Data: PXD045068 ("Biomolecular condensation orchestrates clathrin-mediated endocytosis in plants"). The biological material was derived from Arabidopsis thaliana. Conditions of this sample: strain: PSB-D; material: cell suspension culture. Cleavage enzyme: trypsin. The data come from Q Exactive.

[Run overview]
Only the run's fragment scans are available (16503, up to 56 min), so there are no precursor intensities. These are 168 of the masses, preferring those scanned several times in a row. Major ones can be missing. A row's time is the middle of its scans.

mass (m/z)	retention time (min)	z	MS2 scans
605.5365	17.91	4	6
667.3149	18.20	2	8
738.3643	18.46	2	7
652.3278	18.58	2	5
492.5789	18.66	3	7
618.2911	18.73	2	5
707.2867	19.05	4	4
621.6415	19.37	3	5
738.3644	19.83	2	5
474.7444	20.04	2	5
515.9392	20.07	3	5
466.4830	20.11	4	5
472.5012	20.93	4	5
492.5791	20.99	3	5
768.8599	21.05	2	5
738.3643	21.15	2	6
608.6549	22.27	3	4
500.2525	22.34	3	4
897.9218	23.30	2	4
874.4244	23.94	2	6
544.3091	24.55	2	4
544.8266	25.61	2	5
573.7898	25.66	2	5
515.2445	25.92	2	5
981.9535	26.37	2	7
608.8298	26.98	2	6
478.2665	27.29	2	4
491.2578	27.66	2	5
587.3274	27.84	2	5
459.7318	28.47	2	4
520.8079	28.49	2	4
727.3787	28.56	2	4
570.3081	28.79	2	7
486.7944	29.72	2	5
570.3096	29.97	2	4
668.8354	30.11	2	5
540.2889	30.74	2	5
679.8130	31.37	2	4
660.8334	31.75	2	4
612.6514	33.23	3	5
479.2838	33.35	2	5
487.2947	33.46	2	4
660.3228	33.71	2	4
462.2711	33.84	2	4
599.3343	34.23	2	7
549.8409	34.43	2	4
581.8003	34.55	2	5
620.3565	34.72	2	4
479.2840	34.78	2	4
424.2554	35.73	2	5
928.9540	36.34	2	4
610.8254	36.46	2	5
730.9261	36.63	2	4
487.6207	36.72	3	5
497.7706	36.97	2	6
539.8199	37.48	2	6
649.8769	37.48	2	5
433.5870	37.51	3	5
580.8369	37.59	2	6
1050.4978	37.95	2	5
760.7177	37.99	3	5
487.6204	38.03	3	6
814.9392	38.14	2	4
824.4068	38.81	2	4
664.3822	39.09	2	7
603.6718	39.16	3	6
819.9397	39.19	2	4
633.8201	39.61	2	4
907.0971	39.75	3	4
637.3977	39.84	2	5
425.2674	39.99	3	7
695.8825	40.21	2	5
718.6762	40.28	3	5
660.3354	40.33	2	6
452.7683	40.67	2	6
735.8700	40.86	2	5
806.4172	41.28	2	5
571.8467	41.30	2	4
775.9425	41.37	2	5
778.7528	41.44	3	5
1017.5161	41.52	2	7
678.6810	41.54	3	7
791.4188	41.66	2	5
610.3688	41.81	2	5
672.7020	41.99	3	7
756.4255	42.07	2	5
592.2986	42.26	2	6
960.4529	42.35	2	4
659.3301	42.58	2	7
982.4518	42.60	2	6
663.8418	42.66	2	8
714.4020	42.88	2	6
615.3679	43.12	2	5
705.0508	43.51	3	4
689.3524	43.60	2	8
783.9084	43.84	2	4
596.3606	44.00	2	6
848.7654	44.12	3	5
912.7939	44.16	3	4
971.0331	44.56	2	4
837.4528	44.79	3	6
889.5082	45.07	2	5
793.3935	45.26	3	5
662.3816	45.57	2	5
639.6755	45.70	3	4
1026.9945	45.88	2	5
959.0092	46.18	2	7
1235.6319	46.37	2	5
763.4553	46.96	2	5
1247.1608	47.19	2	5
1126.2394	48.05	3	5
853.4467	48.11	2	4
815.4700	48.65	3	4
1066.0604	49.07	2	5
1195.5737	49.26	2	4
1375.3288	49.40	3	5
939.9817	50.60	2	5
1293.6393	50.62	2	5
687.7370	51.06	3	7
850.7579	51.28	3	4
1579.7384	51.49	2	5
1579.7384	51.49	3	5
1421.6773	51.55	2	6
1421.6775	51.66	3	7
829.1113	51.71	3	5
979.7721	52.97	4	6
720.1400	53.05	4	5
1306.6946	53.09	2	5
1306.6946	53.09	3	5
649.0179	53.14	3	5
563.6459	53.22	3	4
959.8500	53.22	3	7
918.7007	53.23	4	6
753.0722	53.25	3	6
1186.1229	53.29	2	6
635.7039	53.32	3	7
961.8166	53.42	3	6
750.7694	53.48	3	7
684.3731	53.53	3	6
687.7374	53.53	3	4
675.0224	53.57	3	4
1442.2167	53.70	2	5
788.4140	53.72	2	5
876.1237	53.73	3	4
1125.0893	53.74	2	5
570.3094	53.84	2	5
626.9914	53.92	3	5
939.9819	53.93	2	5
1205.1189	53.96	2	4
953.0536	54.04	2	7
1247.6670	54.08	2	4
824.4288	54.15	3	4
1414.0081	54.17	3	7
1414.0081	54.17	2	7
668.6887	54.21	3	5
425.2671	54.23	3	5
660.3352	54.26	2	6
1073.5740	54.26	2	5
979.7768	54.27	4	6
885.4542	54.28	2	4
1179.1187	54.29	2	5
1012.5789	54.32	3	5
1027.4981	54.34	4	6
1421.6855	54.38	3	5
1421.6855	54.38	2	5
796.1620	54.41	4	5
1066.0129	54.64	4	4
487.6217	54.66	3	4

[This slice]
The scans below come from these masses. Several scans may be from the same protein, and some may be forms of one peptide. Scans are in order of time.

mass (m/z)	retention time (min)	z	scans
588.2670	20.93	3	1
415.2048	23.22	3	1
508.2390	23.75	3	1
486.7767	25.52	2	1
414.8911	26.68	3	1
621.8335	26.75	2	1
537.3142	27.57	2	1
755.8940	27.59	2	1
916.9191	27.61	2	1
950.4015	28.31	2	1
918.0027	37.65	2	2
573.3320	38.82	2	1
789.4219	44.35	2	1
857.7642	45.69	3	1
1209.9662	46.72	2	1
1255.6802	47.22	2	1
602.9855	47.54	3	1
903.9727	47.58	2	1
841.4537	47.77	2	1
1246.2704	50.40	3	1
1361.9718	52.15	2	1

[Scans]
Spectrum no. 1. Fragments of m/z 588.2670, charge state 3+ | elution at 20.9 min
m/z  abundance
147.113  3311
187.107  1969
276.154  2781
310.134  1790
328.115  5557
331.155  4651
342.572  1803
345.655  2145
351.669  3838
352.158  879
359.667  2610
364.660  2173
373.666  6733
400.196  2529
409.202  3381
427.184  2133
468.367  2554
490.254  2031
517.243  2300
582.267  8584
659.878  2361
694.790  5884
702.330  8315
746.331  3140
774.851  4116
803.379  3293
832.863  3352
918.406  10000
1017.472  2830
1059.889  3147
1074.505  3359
Ions assigned: 918.406 = y(8); 582.267 = precursor-H2O^3; 702.330 = y(6); 373.666 = b(7)^2; 694.790 = b(13)^2; 328.115 = internal PDD; 774.851 = y(14)^2; 351.669 = y(6)^2; 1074.505 = y(10); 147.113 = y(1); 803.379 = y(7); 746.331 = b(7); 1017.472 = y(9); 276.154 = y(2); 364.660 = b(7)-H2O^2; 427.184 = internal PDDV; 490.254 = y(4); 187.107 = a(2); 352.158 = b(3)
Candidate sequences:
1. VDHEAHGVDTPDDVEK - 99%
Source protein: 3-deoxy-manno-octulosonate cytidylyltransferase, mitochondrial (KDSB, Q9C920)

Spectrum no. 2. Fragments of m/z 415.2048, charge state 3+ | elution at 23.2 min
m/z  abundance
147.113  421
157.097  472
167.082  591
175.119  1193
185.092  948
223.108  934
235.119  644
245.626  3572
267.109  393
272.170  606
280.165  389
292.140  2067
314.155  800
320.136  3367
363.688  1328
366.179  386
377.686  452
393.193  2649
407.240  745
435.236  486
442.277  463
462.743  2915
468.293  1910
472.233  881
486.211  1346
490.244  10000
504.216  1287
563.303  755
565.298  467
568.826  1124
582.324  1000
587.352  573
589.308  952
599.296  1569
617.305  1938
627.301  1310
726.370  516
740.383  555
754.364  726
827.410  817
Ions assigned: 490.244 = y(4); 245.626 = y(4)^2; 320.136 = b(3); 462.743 = y(8)^2; 393.193 = y(3); 292.140 = a(3); 617.305 = b(6); 599.296 = b(6)-H2O; 486.211 = b(5)-H2O; 627.301 = y(5); 504.216 = b(5); 175.119 = y(1); 589.308 = a(6); 185.092 = internal PS; 472.233 = y(4)-H2O; 314.155 = y(5)^2; 754.364 = b(7); 235.119 = internal HP; 167.082 = internal PS-H2O; 740.383 = y(6); 726.370 = a(7); 435.236 = internal HPSL; 157.097 = internal PS-CO; 377.686 = b(7)^2
Candidate sequences:
1. [Gln->pyro-Glu]-QAHPSLHPSMR - 99%
Source protein: Polyadenylation and cleavage factor homolog 4 (PCFS4, Q0WPF2)

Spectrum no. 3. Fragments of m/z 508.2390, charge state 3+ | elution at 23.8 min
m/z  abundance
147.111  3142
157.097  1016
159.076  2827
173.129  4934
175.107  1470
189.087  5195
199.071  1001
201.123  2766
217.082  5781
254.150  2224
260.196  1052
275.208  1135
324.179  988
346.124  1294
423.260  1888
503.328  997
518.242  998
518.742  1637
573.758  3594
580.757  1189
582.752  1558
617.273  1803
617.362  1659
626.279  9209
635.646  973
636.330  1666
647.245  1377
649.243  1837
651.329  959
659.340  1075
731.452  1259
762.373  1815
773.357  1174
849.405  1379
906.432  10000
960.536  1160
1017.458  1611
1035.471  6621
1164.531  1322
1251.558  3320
Ions assigned: 906.432 = y(8); 626.279 = y(11)^2; 1035.471 = y(9); 217.082 = internal SE; 189.087 = internal SE-CO; 173.129 = internal SI-CO; 573.758 = y(10)-H2O^2; 1251.558 = y(11); 147.111 = y(1); 159.076 = b(2); 201.123 = internal SI; 254.150 = b(3)-H2O; 423.260 = y(3); 762.373 = y(6); 617.273 = b(6); 1017.458 = y(9)-H2O; 582.752 = y(10)^2; 849.405 = y(7); 1164.531 = y(10); 346.124 = internal SEE; 260.196 = y(2); 199.071 = internal SE-H2O; 518.242 = y(9)^2; 324.179 = y(5)^2
Candidate sequences:
1. ASISEEGSDSHYLK - 99%
Source protein: At4g14930 (DL3505W, Q8LAM2)

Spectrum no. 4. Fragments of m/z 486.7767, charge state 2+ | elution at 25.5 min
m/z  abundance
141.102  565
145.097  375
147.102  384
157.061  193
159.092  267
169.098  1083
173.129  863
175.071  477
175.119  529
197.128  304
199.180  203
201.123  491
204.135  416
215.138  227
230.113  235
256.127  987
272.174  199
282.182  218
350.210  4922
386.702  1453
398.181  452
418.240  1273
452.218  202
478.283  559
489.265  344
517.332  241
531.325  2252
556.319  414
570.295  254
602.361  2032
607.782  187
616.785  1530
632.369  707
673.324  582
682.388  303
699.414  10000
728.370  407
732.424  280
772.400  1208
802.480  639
Ions assigned: 699.414 = y(7); 350.210 = y(7)^2; 531.325 = y(5); 602.361 = y(6); 418.240 = y(4); 169.098 = internal PA; 256.127 = b(3)-H2O; 141.102 = internal PA-CO; 175.119 = y(1); 175.071 = b(2); 197.128 = internal VP; 682.388 = y(7)-NH3; 282.182 = internal PAL; 157.061 = b(2)-H2O
Candidate sequences:
1. SSVPALGSVR - 99%
Source protein: Polyadenylation and cleavage factor homolog 4 (PCFS4, Q0WPF2)

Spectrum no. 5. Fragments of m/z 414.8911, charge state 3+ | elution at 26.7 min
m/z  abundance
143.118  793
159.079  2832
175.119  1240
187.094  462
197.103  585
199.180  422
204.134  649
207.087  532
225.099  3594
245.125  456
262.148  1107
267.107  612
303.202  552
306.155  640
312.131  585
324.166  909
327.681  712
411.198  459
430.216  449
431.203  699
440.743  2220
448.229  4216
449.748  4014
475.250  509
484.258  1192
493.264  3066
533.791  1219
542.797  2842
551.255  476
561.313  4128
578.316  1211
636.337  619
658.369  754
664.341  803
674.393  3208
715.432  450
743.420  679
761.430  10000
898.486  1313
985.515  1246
Ions assigned: 761.430 = y(6); 448.229 = y(3); 561.313 = y(4); 449.748 = y(7)^2; 225.099 = internal SH; 674.393 = y(5); 493.264 = y(8)^2; 542.797 = y(9)^2; 159.079 = b(2); 440.743 = y(7)-H2O^2; 898.486 = y(7); 985.515 = y(8); 175.119 = y(1); 533.791 = y(9)-H2O^2; 578.316 = y(10)^2; 484.258 = y(8)-H2O^2; 262.148 = y(2); 324.166 = internal VSH; 664.341 = b(7)-H2O; 431.203 = y(3)-NH3; 743.420 = y(6)-H2O; 306.155 = internal VSH-H2O; 197.103 = internal SH-CO; 312.131 = internal SHS; 207.087 = internal SH-H2O; 551.255 = b(6)-H2O; 411.198 = internal VSHS; 245.125 = y(2)-NH3; 430.216 = y(3)-H2O
Candidate sequences:
1. SAVSHSIIWSR - 99%
Source protein: At4g14930 (DL3505W, Q8LAM2)

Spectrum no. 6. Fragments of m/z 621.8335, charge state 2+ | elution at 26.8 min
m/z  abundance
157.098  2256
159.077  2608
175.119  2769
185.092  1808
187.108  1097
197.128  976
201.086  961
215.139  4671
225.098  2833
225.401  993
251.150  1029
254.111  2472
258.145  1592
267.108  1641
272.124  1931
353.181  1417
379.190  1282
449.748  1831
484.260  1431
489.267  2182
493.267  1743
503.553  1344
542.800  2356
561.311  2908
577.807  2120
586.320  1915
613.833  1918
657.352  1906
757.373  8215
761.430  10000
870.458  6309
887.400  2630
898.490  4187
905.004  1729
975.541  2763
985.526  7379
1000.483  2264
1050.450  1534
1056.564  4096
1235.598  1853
Same neutral mass as scan 5, at another charge and at about the same time. The peaks in common include scan 5's y(1), y(4), y(6), y(7), y(7)^2, y(8), y(8)^2 and y(9)^2.
Ions assigned: 761.430 = y(6); 985.526 = y(8); 898.490 = y(7); 561.311 = y(4); 175.119 = y(1); 159.077 = b(2); 542.800 = y(9)^2; 449.748 = y(7)^2; 493.267 = y(8)^2; 258.145 = b(3); 484.260 = y(8)-H2O^2
Candidate sequences:
1. SAVSHSIIWSR - 99%
Source protein: At4g14930 (DL3505W, Q8LAM2)

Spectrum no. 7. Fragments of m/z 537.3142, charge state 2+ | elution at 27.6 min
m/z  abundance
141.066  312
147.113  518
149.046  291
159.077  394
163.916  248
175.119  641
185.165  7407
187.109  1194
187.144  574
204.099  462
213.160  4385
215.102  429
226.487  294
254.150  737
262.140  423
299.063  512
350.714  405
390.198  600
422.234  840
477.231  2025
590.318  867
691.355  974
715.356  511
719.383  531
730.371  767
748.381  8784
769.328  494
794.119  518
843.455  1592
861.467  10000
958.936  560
Ions assigned: 861.467 = y(8); 748.381 = y(7); 185.165 = a(2); 213.160 = b(2); 477.231 = y(4); 843.455 = y(8)-H2O; 691.355 = y(6); 590.318 = y(5); 422.234 = y(8)-H2O^2; 730.371 = y(7)-H2O; 390.198 = y(3); 147.113 = y(1); 262.140 = y(2); 159.077 = internal GT; 141.066 = internal GT-H2O
Candidate sequences:
1. LVIGTLSQDK - 99%
Source protein: Histone deacetylase HDT2 (HDT2, Q56WH4)

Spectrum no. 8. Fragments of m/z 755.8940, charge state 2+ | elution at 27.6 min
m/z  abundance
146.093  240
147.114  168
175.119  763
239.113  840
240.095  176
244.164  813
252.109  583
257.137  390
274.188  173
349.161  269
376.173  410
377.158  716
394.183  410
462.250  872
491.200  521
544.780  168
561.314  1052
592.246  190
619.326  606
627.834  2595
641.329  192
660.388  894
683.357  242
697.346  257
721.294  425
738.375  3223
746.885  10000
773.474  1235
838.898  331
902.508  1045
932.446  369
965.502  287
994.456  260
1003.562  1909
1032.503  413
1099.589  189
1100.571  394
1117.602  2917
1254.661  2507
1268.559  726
Ions assigned: 746.885 = precursor-H2O^2; 1117.602 = y(10); 627.834 = y(11)^2; 1254.661 = y(11); 1003.562 = y(9); 773.474 = y(7); 561.314 = y(5); 902.508 = y(8); 660.388 = y(6); 462.250 = y(4); 239.113 = b(2)-H2O; 175.119 = y(1); 377.158 = b(3)-NH3; 619.326 = y(11)-NH3^2; 252.109 = internal HN; 491.200 = b(4)-NH3; 721.294 = b(6)-NH3; 1032.503 = b(9)-NH3; 376.173 = b(3)-H2O; 394.183 = b(3); 1100.571 = y(10)-NH3; 683.357 = y(12)-NH3^2; 592.246 = b(5)-NH3; 1099.589 = y(10)-H2O; 240.095 = b(2)-NH3; 274.188 = y(2); 544.780 = b(10)-H2O^2
Candidate sequences:
1. QQHNTELVVGMVR - 99%
Source protein: hypothetical protein (At3g17300, A0A384L5T1)

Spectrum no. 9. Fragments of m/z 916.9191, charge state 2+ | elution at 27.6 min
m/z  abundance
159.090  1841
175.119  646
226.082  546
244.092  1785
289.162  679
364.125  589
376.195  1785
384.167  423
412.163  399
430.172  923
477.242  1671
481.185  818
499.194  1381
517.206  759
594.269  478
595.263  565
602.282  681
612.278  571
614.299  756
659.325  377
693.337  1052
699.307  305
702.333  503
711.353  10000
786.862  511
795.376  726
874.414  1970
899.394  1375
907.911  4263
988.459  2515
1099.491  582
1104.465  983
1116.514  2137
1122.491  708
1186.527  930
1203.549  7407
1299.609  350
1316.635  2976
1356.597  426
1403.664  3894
Ions assigned: 711.353 = y(6); 1203.549 = y(10); 907.911 = precursor-H2O^2; 1403.664 = y(12); 1316.635 = y(11); 988.459 = y(8); 1116.514 = y(9); 874.414 = y(7); 159.090 = imm W; 244.092 = b(2); 376.195 = y(3); 477.242 = y(4); 499.194 = b(4)-H2O; 693.337 = y(6)-H2O; 1104.465 = b(9)-H2O; 1186.527 = y(10)-NH3; 430.172 = b(3); 517.206 = b(4); 614.299 = y(5); 795.376 = y(13)^2; 1122.491 = b(9); 602.282 = y(10)^2; 289.162 = y(2); 175.119 = y(1); 1099.491 = y(9)-NH3; 612.278 = b(5)-H2O; 226.082 = b(2)-H2O; 786.862 = y(13)-NH3^2; 702.333 = y(12)^2; 1356.597 = b(11); 412.163 = b(3)-H2O; 1299.609 = y(11)-NH3; 699.307 = b(6)-H2O
Candidate sequences:
1. ENWSLSQNYPHTSNR - 99%
Source protein: Polyadenylation and cleavage factor homolog 4 (PCFS4, Q0WPF2)

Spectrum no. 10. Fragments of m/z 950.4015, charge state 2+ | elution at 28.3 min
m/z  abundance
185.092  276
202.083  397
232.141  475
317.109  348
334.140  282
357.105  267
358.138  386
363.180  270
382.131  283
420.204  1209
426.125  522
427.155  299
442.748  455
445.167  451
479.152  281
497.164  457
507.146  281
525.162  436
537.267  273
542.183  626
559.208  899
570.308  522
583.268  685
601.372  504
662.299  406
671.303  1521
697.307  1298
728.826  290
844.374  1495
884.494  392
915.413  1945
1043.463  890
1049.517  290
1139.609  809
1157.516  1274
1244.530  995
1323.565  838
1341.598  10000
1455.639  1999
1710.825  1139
Ions assigned: 1341.598 = y(12); 1455.639 = y(13); 915.413 = y(8); 671.303 = y(12)^2; 844.374 = y(7); 697.307 = y(6); 1157.516 = y(10); 420.204 = y(4); 1244.530 = y(11); 559.208 = b(6); 1043.463 = y(9); 583.268 = y(5); 542.183 = b(6)-NH3; 232.141 = y(2); 445.167 = b(5); 662.299 = y(12)-H2O^2; 202.083 = b(2); 358.138 = internal NDGA; 317.109 = b(3); 427.155 = b(5)-H2O; 185.092 = internal PS; 363.180 = y(3); 357.105 = b(4)-NH3
Candidate sequences:
1. SNDGANPSNQAFNYGMGR - 99%
Source protein: Polyadenylation and cleavage factor homolog 4 (PCFS4, Q0WPF2)

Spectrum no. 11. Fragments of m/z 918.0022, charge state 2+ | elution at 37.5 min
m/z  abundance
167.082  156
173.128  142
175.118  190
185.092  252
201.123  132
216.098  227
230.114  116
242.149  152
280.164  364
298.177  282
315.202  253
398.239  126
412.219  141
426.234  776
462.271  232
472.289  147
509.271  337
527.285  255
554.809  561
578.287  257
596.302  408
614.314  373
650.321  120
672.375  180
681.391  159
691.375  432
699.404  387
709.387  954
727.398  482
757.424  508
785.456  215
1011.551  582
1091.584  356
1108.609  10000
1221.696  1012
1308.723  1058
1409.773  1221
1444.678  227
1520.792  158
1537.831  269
Ions assigned: 1108.609 = y(10); 1409.773 = y(13); 1308.723 = y(12); 1221.696 = y(11); 709.387 = b(7)-H2O; 426.234 = b(4); 1011.551 = y(9); 554.809 = y(10)^2; 727.398 = b(7); 596.302 = b(6)-H2O; 699.404 = a(7); 614.314 = b(6); 280.164 = b(3)-H2O; 1091.584 = y(10)-NH3; 509.271 = b(5)-H2O; 298.177 = b(3); 1537.831 = y(14); 527.285 = b(5); 185.092 = b(2); 785.456 = y(7); 175.118 = y(1); 672.375 = y(6); 1520.792 = y(14)-NH3; 167.082 = b(2)-H2O; 242.149 = internal LQ; 173.128 = internal SL-CO; 201.123 = internal SL; 398.239 = a(4); 230.114 = internal QT
Candidate sequences:
1. PSLQTSLPPELANNVVR - 99%
Source protein: hypothetical protein (At3g17300, A0A384L5T1)

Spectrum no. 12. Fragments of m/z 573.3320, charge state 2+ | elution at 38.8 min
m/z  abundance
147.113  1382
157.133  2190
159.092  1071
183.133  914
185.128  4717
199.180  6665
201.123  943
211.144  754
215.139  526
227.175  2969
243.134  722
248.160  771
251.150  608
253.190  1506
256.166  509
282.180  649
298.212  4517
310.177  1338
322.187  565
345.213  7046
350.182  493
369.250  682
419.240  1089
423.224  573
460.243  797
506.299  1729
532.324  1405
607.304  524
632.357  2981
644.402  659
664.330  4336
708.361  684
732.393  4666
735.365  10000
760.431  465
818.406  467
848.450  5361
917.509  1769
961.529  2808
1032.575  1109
Ions assigned: 735.365 = y(7); 345.213 = y(3); 199.180 = internal LL-CO; 848.450 = y(8); 185.128 = b(2); 298.212 = b(3); 664.330 = y(6); 227.175 = internal LL; 961.529 = y(9); 157.133 = a(2); 147.113 = y(1); 1032.575 = y(10); 460.243 = y(4); 248.160 = y(2); 369.250 = internal ALLA; 607.304 = y(5)
Candidate sequences:
1. LALLAGFDPTK - 99%
Source protein: Diaminopimelate decarboxylase 2, chloroplastic (LYSA2, Q94A94)

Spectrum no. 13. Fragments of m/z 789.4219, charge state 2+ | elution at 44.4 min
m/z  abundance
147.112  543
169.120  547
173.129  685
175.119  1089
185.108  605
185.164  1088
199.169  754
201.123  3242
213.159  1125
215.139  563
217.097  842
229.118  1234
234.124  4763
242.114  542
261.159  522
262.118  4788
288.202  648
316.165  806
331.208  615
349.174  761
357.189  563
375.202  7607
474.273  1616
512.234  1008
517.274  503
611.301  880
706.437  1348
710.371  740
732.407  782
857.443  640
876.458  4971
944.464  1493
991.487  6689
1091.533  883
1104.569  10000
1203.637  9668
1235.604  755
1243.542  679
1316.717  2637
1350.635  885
Ions assigned: 1104.569 = y(10); 1203.637 = y(11); 375.202 = b(3); 991.487 = y(9); 876.458 = y(8); 262.118 = b(2); 234.124 = a(2); 201.123 = internal ID-CO; 1316.717 = y(12); 474.273 = b(4); 229.118 = internal ID; 213.159 = internal IV; 175.119 = y(1); 185.164 = internal IV-CO; 732.407 = y(6); 288.202 = y(2); 357.189 = b(3)-H2O; 261.159 = internal FI
Candidate sequences:
1. NFIVIDGSMAELIR - 99%
Source protein: Diaminopimelate decarboxylase 2, chloroplastic (LYSA2, Q94A94) (or a close relative)

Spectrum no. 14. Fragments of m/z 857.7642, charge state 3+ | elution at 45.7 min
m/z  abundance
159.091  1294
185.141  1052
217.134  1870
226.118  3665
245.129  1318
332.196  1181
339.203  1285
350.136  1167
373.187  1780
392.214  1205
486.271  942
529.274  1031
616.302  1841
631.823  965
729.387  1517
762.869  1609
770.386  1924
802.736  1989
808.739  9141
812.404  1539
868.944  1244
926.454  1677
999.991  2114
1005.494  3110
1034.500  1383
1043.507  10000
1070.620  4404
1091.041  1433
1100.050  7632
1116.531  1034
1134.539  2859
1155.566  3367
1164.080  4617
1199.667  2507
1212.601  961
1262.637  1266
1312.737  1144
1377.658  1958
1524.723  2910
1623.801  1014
Ions assigned: 1043.507 = y(18)^2; 808.739 = y(21)^3; 1100.050 = y(19)^2; 1164.080 = y(20)^2; 226.118 = internal PQ; 1155.566 = y(20)-NH3^2; 1005.494 = y(9); 1524.723 = y(13); 1134.539 = y(10); 999.991 = y(17)^2; 1377.658 = y(12); 217.134 = a(2); 616.302 = y(6); 373.187 = b(3); 926.454 = y(16)^2; 762.869 = y(13)^2; 812.404 = y(14)^2; 729.387 = y(7); 1091.041 = y(19)-H2O^2; 1034.500 = y(18)-H2O^2; 245.129 = b(2); 339.203 = internal PQI; 1262.637 = y(11); 868.944 = y(15)^2; 392.214 = y(4); 350.136 = internal SFD; 1116.531 = y(10)-H2O; 529.274 = y(5); 1623.801 = y(14); 631.823 = y(11)^2; 1212.601 = y(21)^2; 486.271 = b(4)
Candidate sequences:
1. FPQISFDLVFDKEFELSHSGTK - 99%
Source protein: Histone deacetylase HDT2 (HDT2, Q56WH4)

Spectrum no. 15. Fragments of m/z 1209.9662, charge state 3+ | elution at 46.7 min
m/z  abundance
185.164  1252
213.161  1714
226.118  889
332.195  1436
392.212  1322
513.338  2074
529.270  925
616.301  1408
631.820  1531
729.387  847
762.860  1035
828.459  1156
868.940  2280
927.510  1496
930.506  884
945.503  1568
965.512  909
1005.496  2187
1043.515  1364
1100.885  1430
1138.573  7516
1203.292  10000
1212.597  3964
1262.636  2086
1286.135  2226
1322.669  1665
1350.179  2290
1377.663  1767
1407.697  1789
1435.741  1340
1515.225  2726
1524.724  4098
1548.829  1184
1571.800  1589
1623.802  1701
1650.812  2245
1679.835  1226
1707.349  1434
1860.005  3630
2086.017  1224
Ions assigned: 1203.292 = precursor-H2O^3; 1138.573 = y(30)^3; 1524.724 = y(13); 1212.597 = y(21)^2; 1515.225 = y(26)^2; 1350.179 = y(23)^2; 868.940 = y(15)^2; 1650.812 = y(29)^2; 1286.135 = y(22)^2; 1005.496 = y(9); 1262.636 = y(11); 1407.697 = y(24)^2; 1377.663 = y(12); 213.161 = b(2); 1623.802 = y(14); 1571.800 = y(27)^2; 945.503 = b(17)^2; 631.820 = y(11)^2; 927.510 = b(9); 1707.349 = y(30)^2; 1100.885 = y(29)^3; 616.301 = y(6); 1043.515 = y(18)^2; 392.212 = y(4); 185.164 = a(2); 2086.017 = y(18); 762.860 = y(13)^2; 529.270 = y(5); 226.118 = internal PQ; 729.387 = y(7)
Candidate sequences:
1. LVIGTLSQDKFPQISFDLVFDKEFELSHSGTK picked at isotope +2 - 99%
Source protein: Histone deacetylase HDT2 (HDT2, Q56WH4)

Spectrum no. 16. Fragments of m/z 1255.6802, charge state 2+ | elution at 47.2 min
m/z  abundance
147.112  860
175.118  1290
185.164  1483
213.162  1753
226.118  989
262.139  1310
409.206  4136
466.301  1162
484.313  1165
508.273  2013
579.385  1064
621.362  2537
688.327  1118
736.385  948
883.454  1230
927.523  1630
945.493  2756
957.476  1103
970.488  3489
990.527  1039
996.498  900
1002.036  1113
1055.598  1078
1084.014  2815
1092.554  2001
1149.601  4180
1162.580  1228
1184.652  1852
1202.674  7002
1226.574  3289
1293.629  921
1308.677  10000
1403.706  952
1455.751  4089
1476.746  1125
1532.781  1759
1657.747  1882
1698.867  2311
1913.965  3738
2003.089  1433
Compared with scan 7, the neutral mass is about 1436.73 Da heavier. Recurring here: scan 7's b(2), y(1) and y(2). Shifted by that mass: scan 7's y(4) to 1913.965 (y(16) here).
Ions assigned: 1308.677 = y(11); 1202.674 = b(11); 1149.601 = y(20)^2; 409.206 = y(3); 1455.751 = y(12); 1913.965 = y(16); 970.488 = y(8); 945.493 = b(17)^2; 621.362 = y(5); 1698.867 = y(14); 508.273 = y(4); 1184.652 = b(11)-H2O; 213.162 = b(2); 927.523 = b(9); 185.164 = a(2); 2003.089 = b(18); 262.139 = y(2); 883.454 = y(7); 484.313 = b(5); 466.301 = b(5)-H2O; 688.327 = internal PQISFD; 1002.036 = b(18)^2; 957.476 = y(16)^2; 1055.598 = b(10); 579.385 = b(6)-H2O; 226.118 = internal PQ; 736.385 = y(6); 147.112 = y(1)
Candidate sequences:
1. LVIGTLSQDKFPQISFDLVFDK - 99%
Source protein: Histone deacetylase HDT2 (HDT2, Q56WH4)

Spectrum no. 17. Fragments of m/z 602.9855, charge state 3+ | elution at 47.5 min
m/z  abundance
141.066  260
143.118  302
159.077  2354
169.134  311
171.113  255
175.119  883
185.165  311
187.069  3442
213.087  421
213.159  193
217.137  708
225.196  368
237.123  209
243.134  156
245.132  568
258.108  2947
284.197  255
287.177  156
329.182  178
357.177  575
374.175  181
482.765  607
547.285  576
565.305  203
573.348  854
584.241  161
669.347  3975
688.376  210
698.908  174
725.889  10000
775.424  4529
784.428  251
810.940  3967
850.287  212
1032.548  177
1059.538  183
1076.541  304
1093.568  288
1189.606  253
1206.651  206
Ions assigned: 725.889 = y(11)^2; 775.424 = y(12)^2; 669.347 = y(10)^2; 810.940 = y(13)^2; 187.069 = b(2); 258.108 = b(3); 159.077 = a(2); 175.119 = y(1); 573.348 = y(4); 217.137 = internal LM-CO; 482.765 = y(7)^2; 547.285 = y(8)^2; 357.177 = b(4); 245.132 = internal LM; 185.165 = internal VL-CO; 1076.541 = y(8)-NH3; 143.118 = internal AV-CO; 1093.568 = y(8); 284.197 = internal AVL; 171.113 = internal AV; 784.428 = y(6)-NH3; 688.376 = y(5); 1206.651 = y(9); 213.159 = internal VL; 374.175 = internal MIE; 329.182 = a(4); 243.134 = internal IE; 287.177 = y(4)^2
Candidate sequences:
1. DAAVLMIEYIDEIRR - 99%
Source protein: Diaminopimelate decarboxylase 2, chloroplastic (LYSA2, Q94A94) (or a close relative)

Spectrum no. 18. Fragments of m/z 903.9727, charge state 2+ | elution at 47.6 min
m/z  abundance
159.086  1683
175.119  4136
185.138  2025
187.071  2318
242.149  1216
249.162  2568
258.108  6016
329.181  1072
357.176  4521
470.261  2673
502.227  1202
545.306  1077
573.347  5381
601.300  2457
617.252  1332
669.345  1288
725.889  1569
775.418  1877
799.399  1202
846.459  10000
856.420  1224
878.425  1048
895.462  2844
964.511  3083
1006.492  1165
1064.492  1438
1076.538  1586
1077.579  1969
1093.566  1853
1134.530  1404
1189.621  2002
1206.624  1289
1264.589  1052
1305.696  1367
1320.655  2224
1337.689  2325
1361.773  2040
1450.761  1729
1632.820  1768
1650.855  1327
Same neutral mass as scan 17, at another charge and at about the same time. The peaks in common include that scan's b(3), b(4), y(1), y(4), y(8), y(10)^2, y(11)^2 and y(12)^2.
Ions assigned: 846.459 = y(14)^2; 258.108 = b(3); 573.347 = y(4); 357.176 = b(4); 175.119 = y(1); 964.511 = y(7); 895.462 = precursor-NH3^2; 470.261 = b(5); 601.300 = b(6); 1337.689 = y(10); 187.071 = b(2); 1320.655 = y(10)-NH3; 1189.621 = y(9)-NH3; 775.418 = y(12)^2; 1093.566 = y(8); 1632.820 = b(14); 1450.761 = y(11); 1076.538 = y(8)-NH3; 725.889 = y(11)^2; 669.345 = y(10)^2; 242.149 = internal AAV; 1006.492 = b(9); 329.181 = a(4)
Candidate sequences:
1. DAAVLMIEYIDEIRR - 99%
Source protein: Diaminopimelate decarboxylase 2, chloroplastic (LYSA2, Q94A94) (or a close relative)

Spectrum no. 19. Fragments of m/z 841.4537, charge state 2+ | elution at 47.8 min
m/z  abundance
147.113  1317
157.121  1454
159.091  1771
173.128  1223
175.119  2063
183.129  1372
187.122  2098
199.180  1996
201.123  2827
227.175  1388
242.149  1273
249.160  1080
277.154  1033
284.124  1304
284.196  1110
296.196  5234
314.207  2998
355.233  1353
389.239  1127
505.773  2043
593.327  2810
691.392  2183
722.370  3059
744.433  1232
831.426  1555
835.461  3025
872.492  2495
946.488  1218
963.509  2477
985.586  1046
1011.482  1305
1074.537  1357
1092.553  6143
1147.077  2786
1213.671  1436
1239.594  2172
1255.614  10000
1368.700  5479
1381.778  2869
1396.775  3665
Ions assigned: 1255.614 = y(10); 1092.553 = y(9); 1368.700 = y(11); 296.196 = b(3)-H2O; 722.370 = y(6); 835.461 = y(7); 314.207 = b(3); 201.123 = b(2); 593.327 = y(5); 963.509 = y(8); 199.180 = internal IL-CO; 227.175 = internal IL; 1074.537 = y(9)-H2O; 147.113 = y(1); 242.149 = internal QI; 173.128 = a(2); 946.488 = y(8)-NH3; 389.239 = y(3); 249.160 = internal LY-CO; 277.154 = internal LY
Candidate sequences:
1. LSILYEQIEGFLEK - 99%
Source protein: Phosphoinositide phosphatase SAC7 (SAC7, Q9C5G5)

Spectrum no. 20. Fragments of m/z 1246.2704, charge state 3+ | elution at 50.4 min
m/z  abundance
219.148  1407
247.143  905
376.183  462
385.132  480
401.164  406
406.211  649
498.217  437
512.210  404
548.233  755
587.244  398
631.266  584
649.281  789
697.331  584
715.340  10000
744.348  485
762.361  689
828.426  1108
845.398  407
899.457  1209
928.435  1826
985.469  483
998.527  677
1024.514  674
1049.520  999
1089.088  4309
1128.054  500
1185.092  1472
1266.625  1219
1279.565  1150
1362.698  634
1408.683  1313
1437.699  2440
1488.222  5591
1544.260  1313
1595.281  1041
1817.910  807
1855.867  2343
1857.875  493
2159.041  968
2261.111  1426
Ions assigned: 715.340 = y(7); 1488.222 = y(28)^2; 1437.699 = y(27)^2; 1185.092 = y(22)^2; 219.148 = a(2); 1266.625 = y(23)^2; 899.457 = y(9); 828.426 = y(8); 1595.281 = y(30)^2; 1049.520 = y(19)^2; 247.143 = b(2); 649.281 = b(6); 548.233 = b(5); 762.361 = b(7); 998.527 = y(10); 406.211 = y(4); 1362.698 = y(13); 697.331 = y(7)-H2O; 631.266 = b(6)-H2O; 744.348 = b(7)-H2O; 376.183 = b(3); 845.398 = b(8)-H2O; 401.164 = internal VEGD; 512.210 = internal PPDAM
Candidate sequences:
1. FVEGDTITGGDLYATVFENTLMNHLVALPPDAMGK - 90%
Source protein: V-type proton ATPase catalytic subunit A (VHA-A, O23654)

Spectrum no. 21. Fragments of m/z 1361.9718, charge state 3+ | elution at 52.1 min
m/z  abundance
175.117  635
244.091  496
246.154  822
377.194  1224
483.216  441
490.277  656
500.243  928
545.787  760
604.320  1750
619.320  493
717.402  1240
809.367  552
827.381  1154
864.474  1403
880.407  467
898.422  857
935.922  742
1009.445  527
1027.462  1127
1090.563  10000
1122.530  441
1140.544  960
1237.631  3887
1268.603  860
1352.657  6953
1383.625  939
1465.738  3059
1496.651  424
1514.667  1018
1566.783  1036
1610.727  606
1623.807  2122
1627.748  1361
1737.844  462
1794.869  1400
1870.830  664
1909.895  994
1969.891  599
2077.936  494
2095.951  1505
Ions assigned: nothing assigned
Candidate sequences: none found

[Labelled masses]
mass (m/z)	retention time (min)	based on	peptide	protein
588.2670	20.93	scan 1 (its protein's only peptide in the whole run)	VDHEAHGVDTPDDVEK	KDSB (rests on one peptide)
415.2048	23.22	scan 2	[Gln->pyro-Glu]-QAHPSLHPSMR	PCFS4
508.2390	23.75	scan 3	ASISEEGSDSHYLK	At4g14930 (Q8LAM2)
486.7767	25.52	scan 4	SSVPALGSVR	PCFS4
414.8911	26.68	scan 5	SAVSHSIIWSR	At4g14930 (Q8LAM2)
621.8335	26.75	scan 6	SAVSHSIIWSR	At4g14930 (Q8LAM2)
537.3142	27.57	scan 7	LVIGTLSQDK	HDT2
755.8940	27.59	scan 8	QQHNTELVVGMVR	hypothetical protein (A0A384L5T1)
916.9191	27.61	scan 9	ENWSLSQNYPHTSNR	PCFS4
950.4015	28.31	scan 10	SNDGANPSNQAFNYGMGR	PCFS4
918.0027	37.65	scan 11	PSLQTSLPPELANNVVR	hypothetical protein (A0A384L5T1)
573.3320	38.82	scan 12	LALLAGFDPTK	LYSA2
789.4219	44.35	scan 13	NFIVIDGSMAELIR	LYSA2 (or a close relative)
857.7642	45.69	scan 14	FPQISFDLVFDKEFELSHSGTK	HDT2
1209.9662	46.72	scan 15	LVIGTLSQDKFPQISFDLVFDKEFELSHSGTK picked at isotope +2	HDT2
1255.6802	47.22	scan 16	LVIGTLSQDKFPQISFDLVFDK	HDT2
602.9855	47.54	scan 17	DAAVLMIEYIDEIRR	LYSA2 (or a close relative)
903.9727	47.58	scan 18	DAAVLMIEYIDEIRR	LYSA2 (or a close relative)
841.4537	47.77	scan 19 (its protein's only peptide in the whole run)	LSILYEQIEGFLEK	SAC7 (rests on one peptide)
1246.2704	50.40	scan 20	FVEGDTITGGDLYATVFENTLMNHLVALPPDAMGK	VHA-A
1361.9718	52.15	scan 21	unknown	-

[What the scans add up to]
- Scans 2, 4, 9 and 10: 4 peptides of Polyadenylation and cleavage factor homolog 4 (PCFS4, Q0WPF2). These scans cover residues 153-163, 269-286, 375-384 and 411-425 of its 808 residues.
- Scans 3, 5 and 6: 2 peptides of At4g14930 (DL3505W, Q8LAM2). These scans cover residues 54-64 and 262-275 of its 315 residues.
- Scans 7, 14, 15 and 16: 4 peptides of Histone deacetylase HDT2 (HDT2, Q56WH4). These scans cover residues 52-83 of its 306 residues.
- Scans 8 and 11: 2 peptides of hypothetical protein (At3g17300, A0A384L5T1). These scans cover residues 2-18 and 33-45 of its 91 residues.
- Scans 12, 13, 17 and 18: 3 peptides of Diaminopimelate decarboxylase 2, chloroplastic (LYSA2, Q94A94). These scans cover residues 158-168, 282-296 and 371-384 of its 489 residues. 2 of the peptides could also come from a close relative.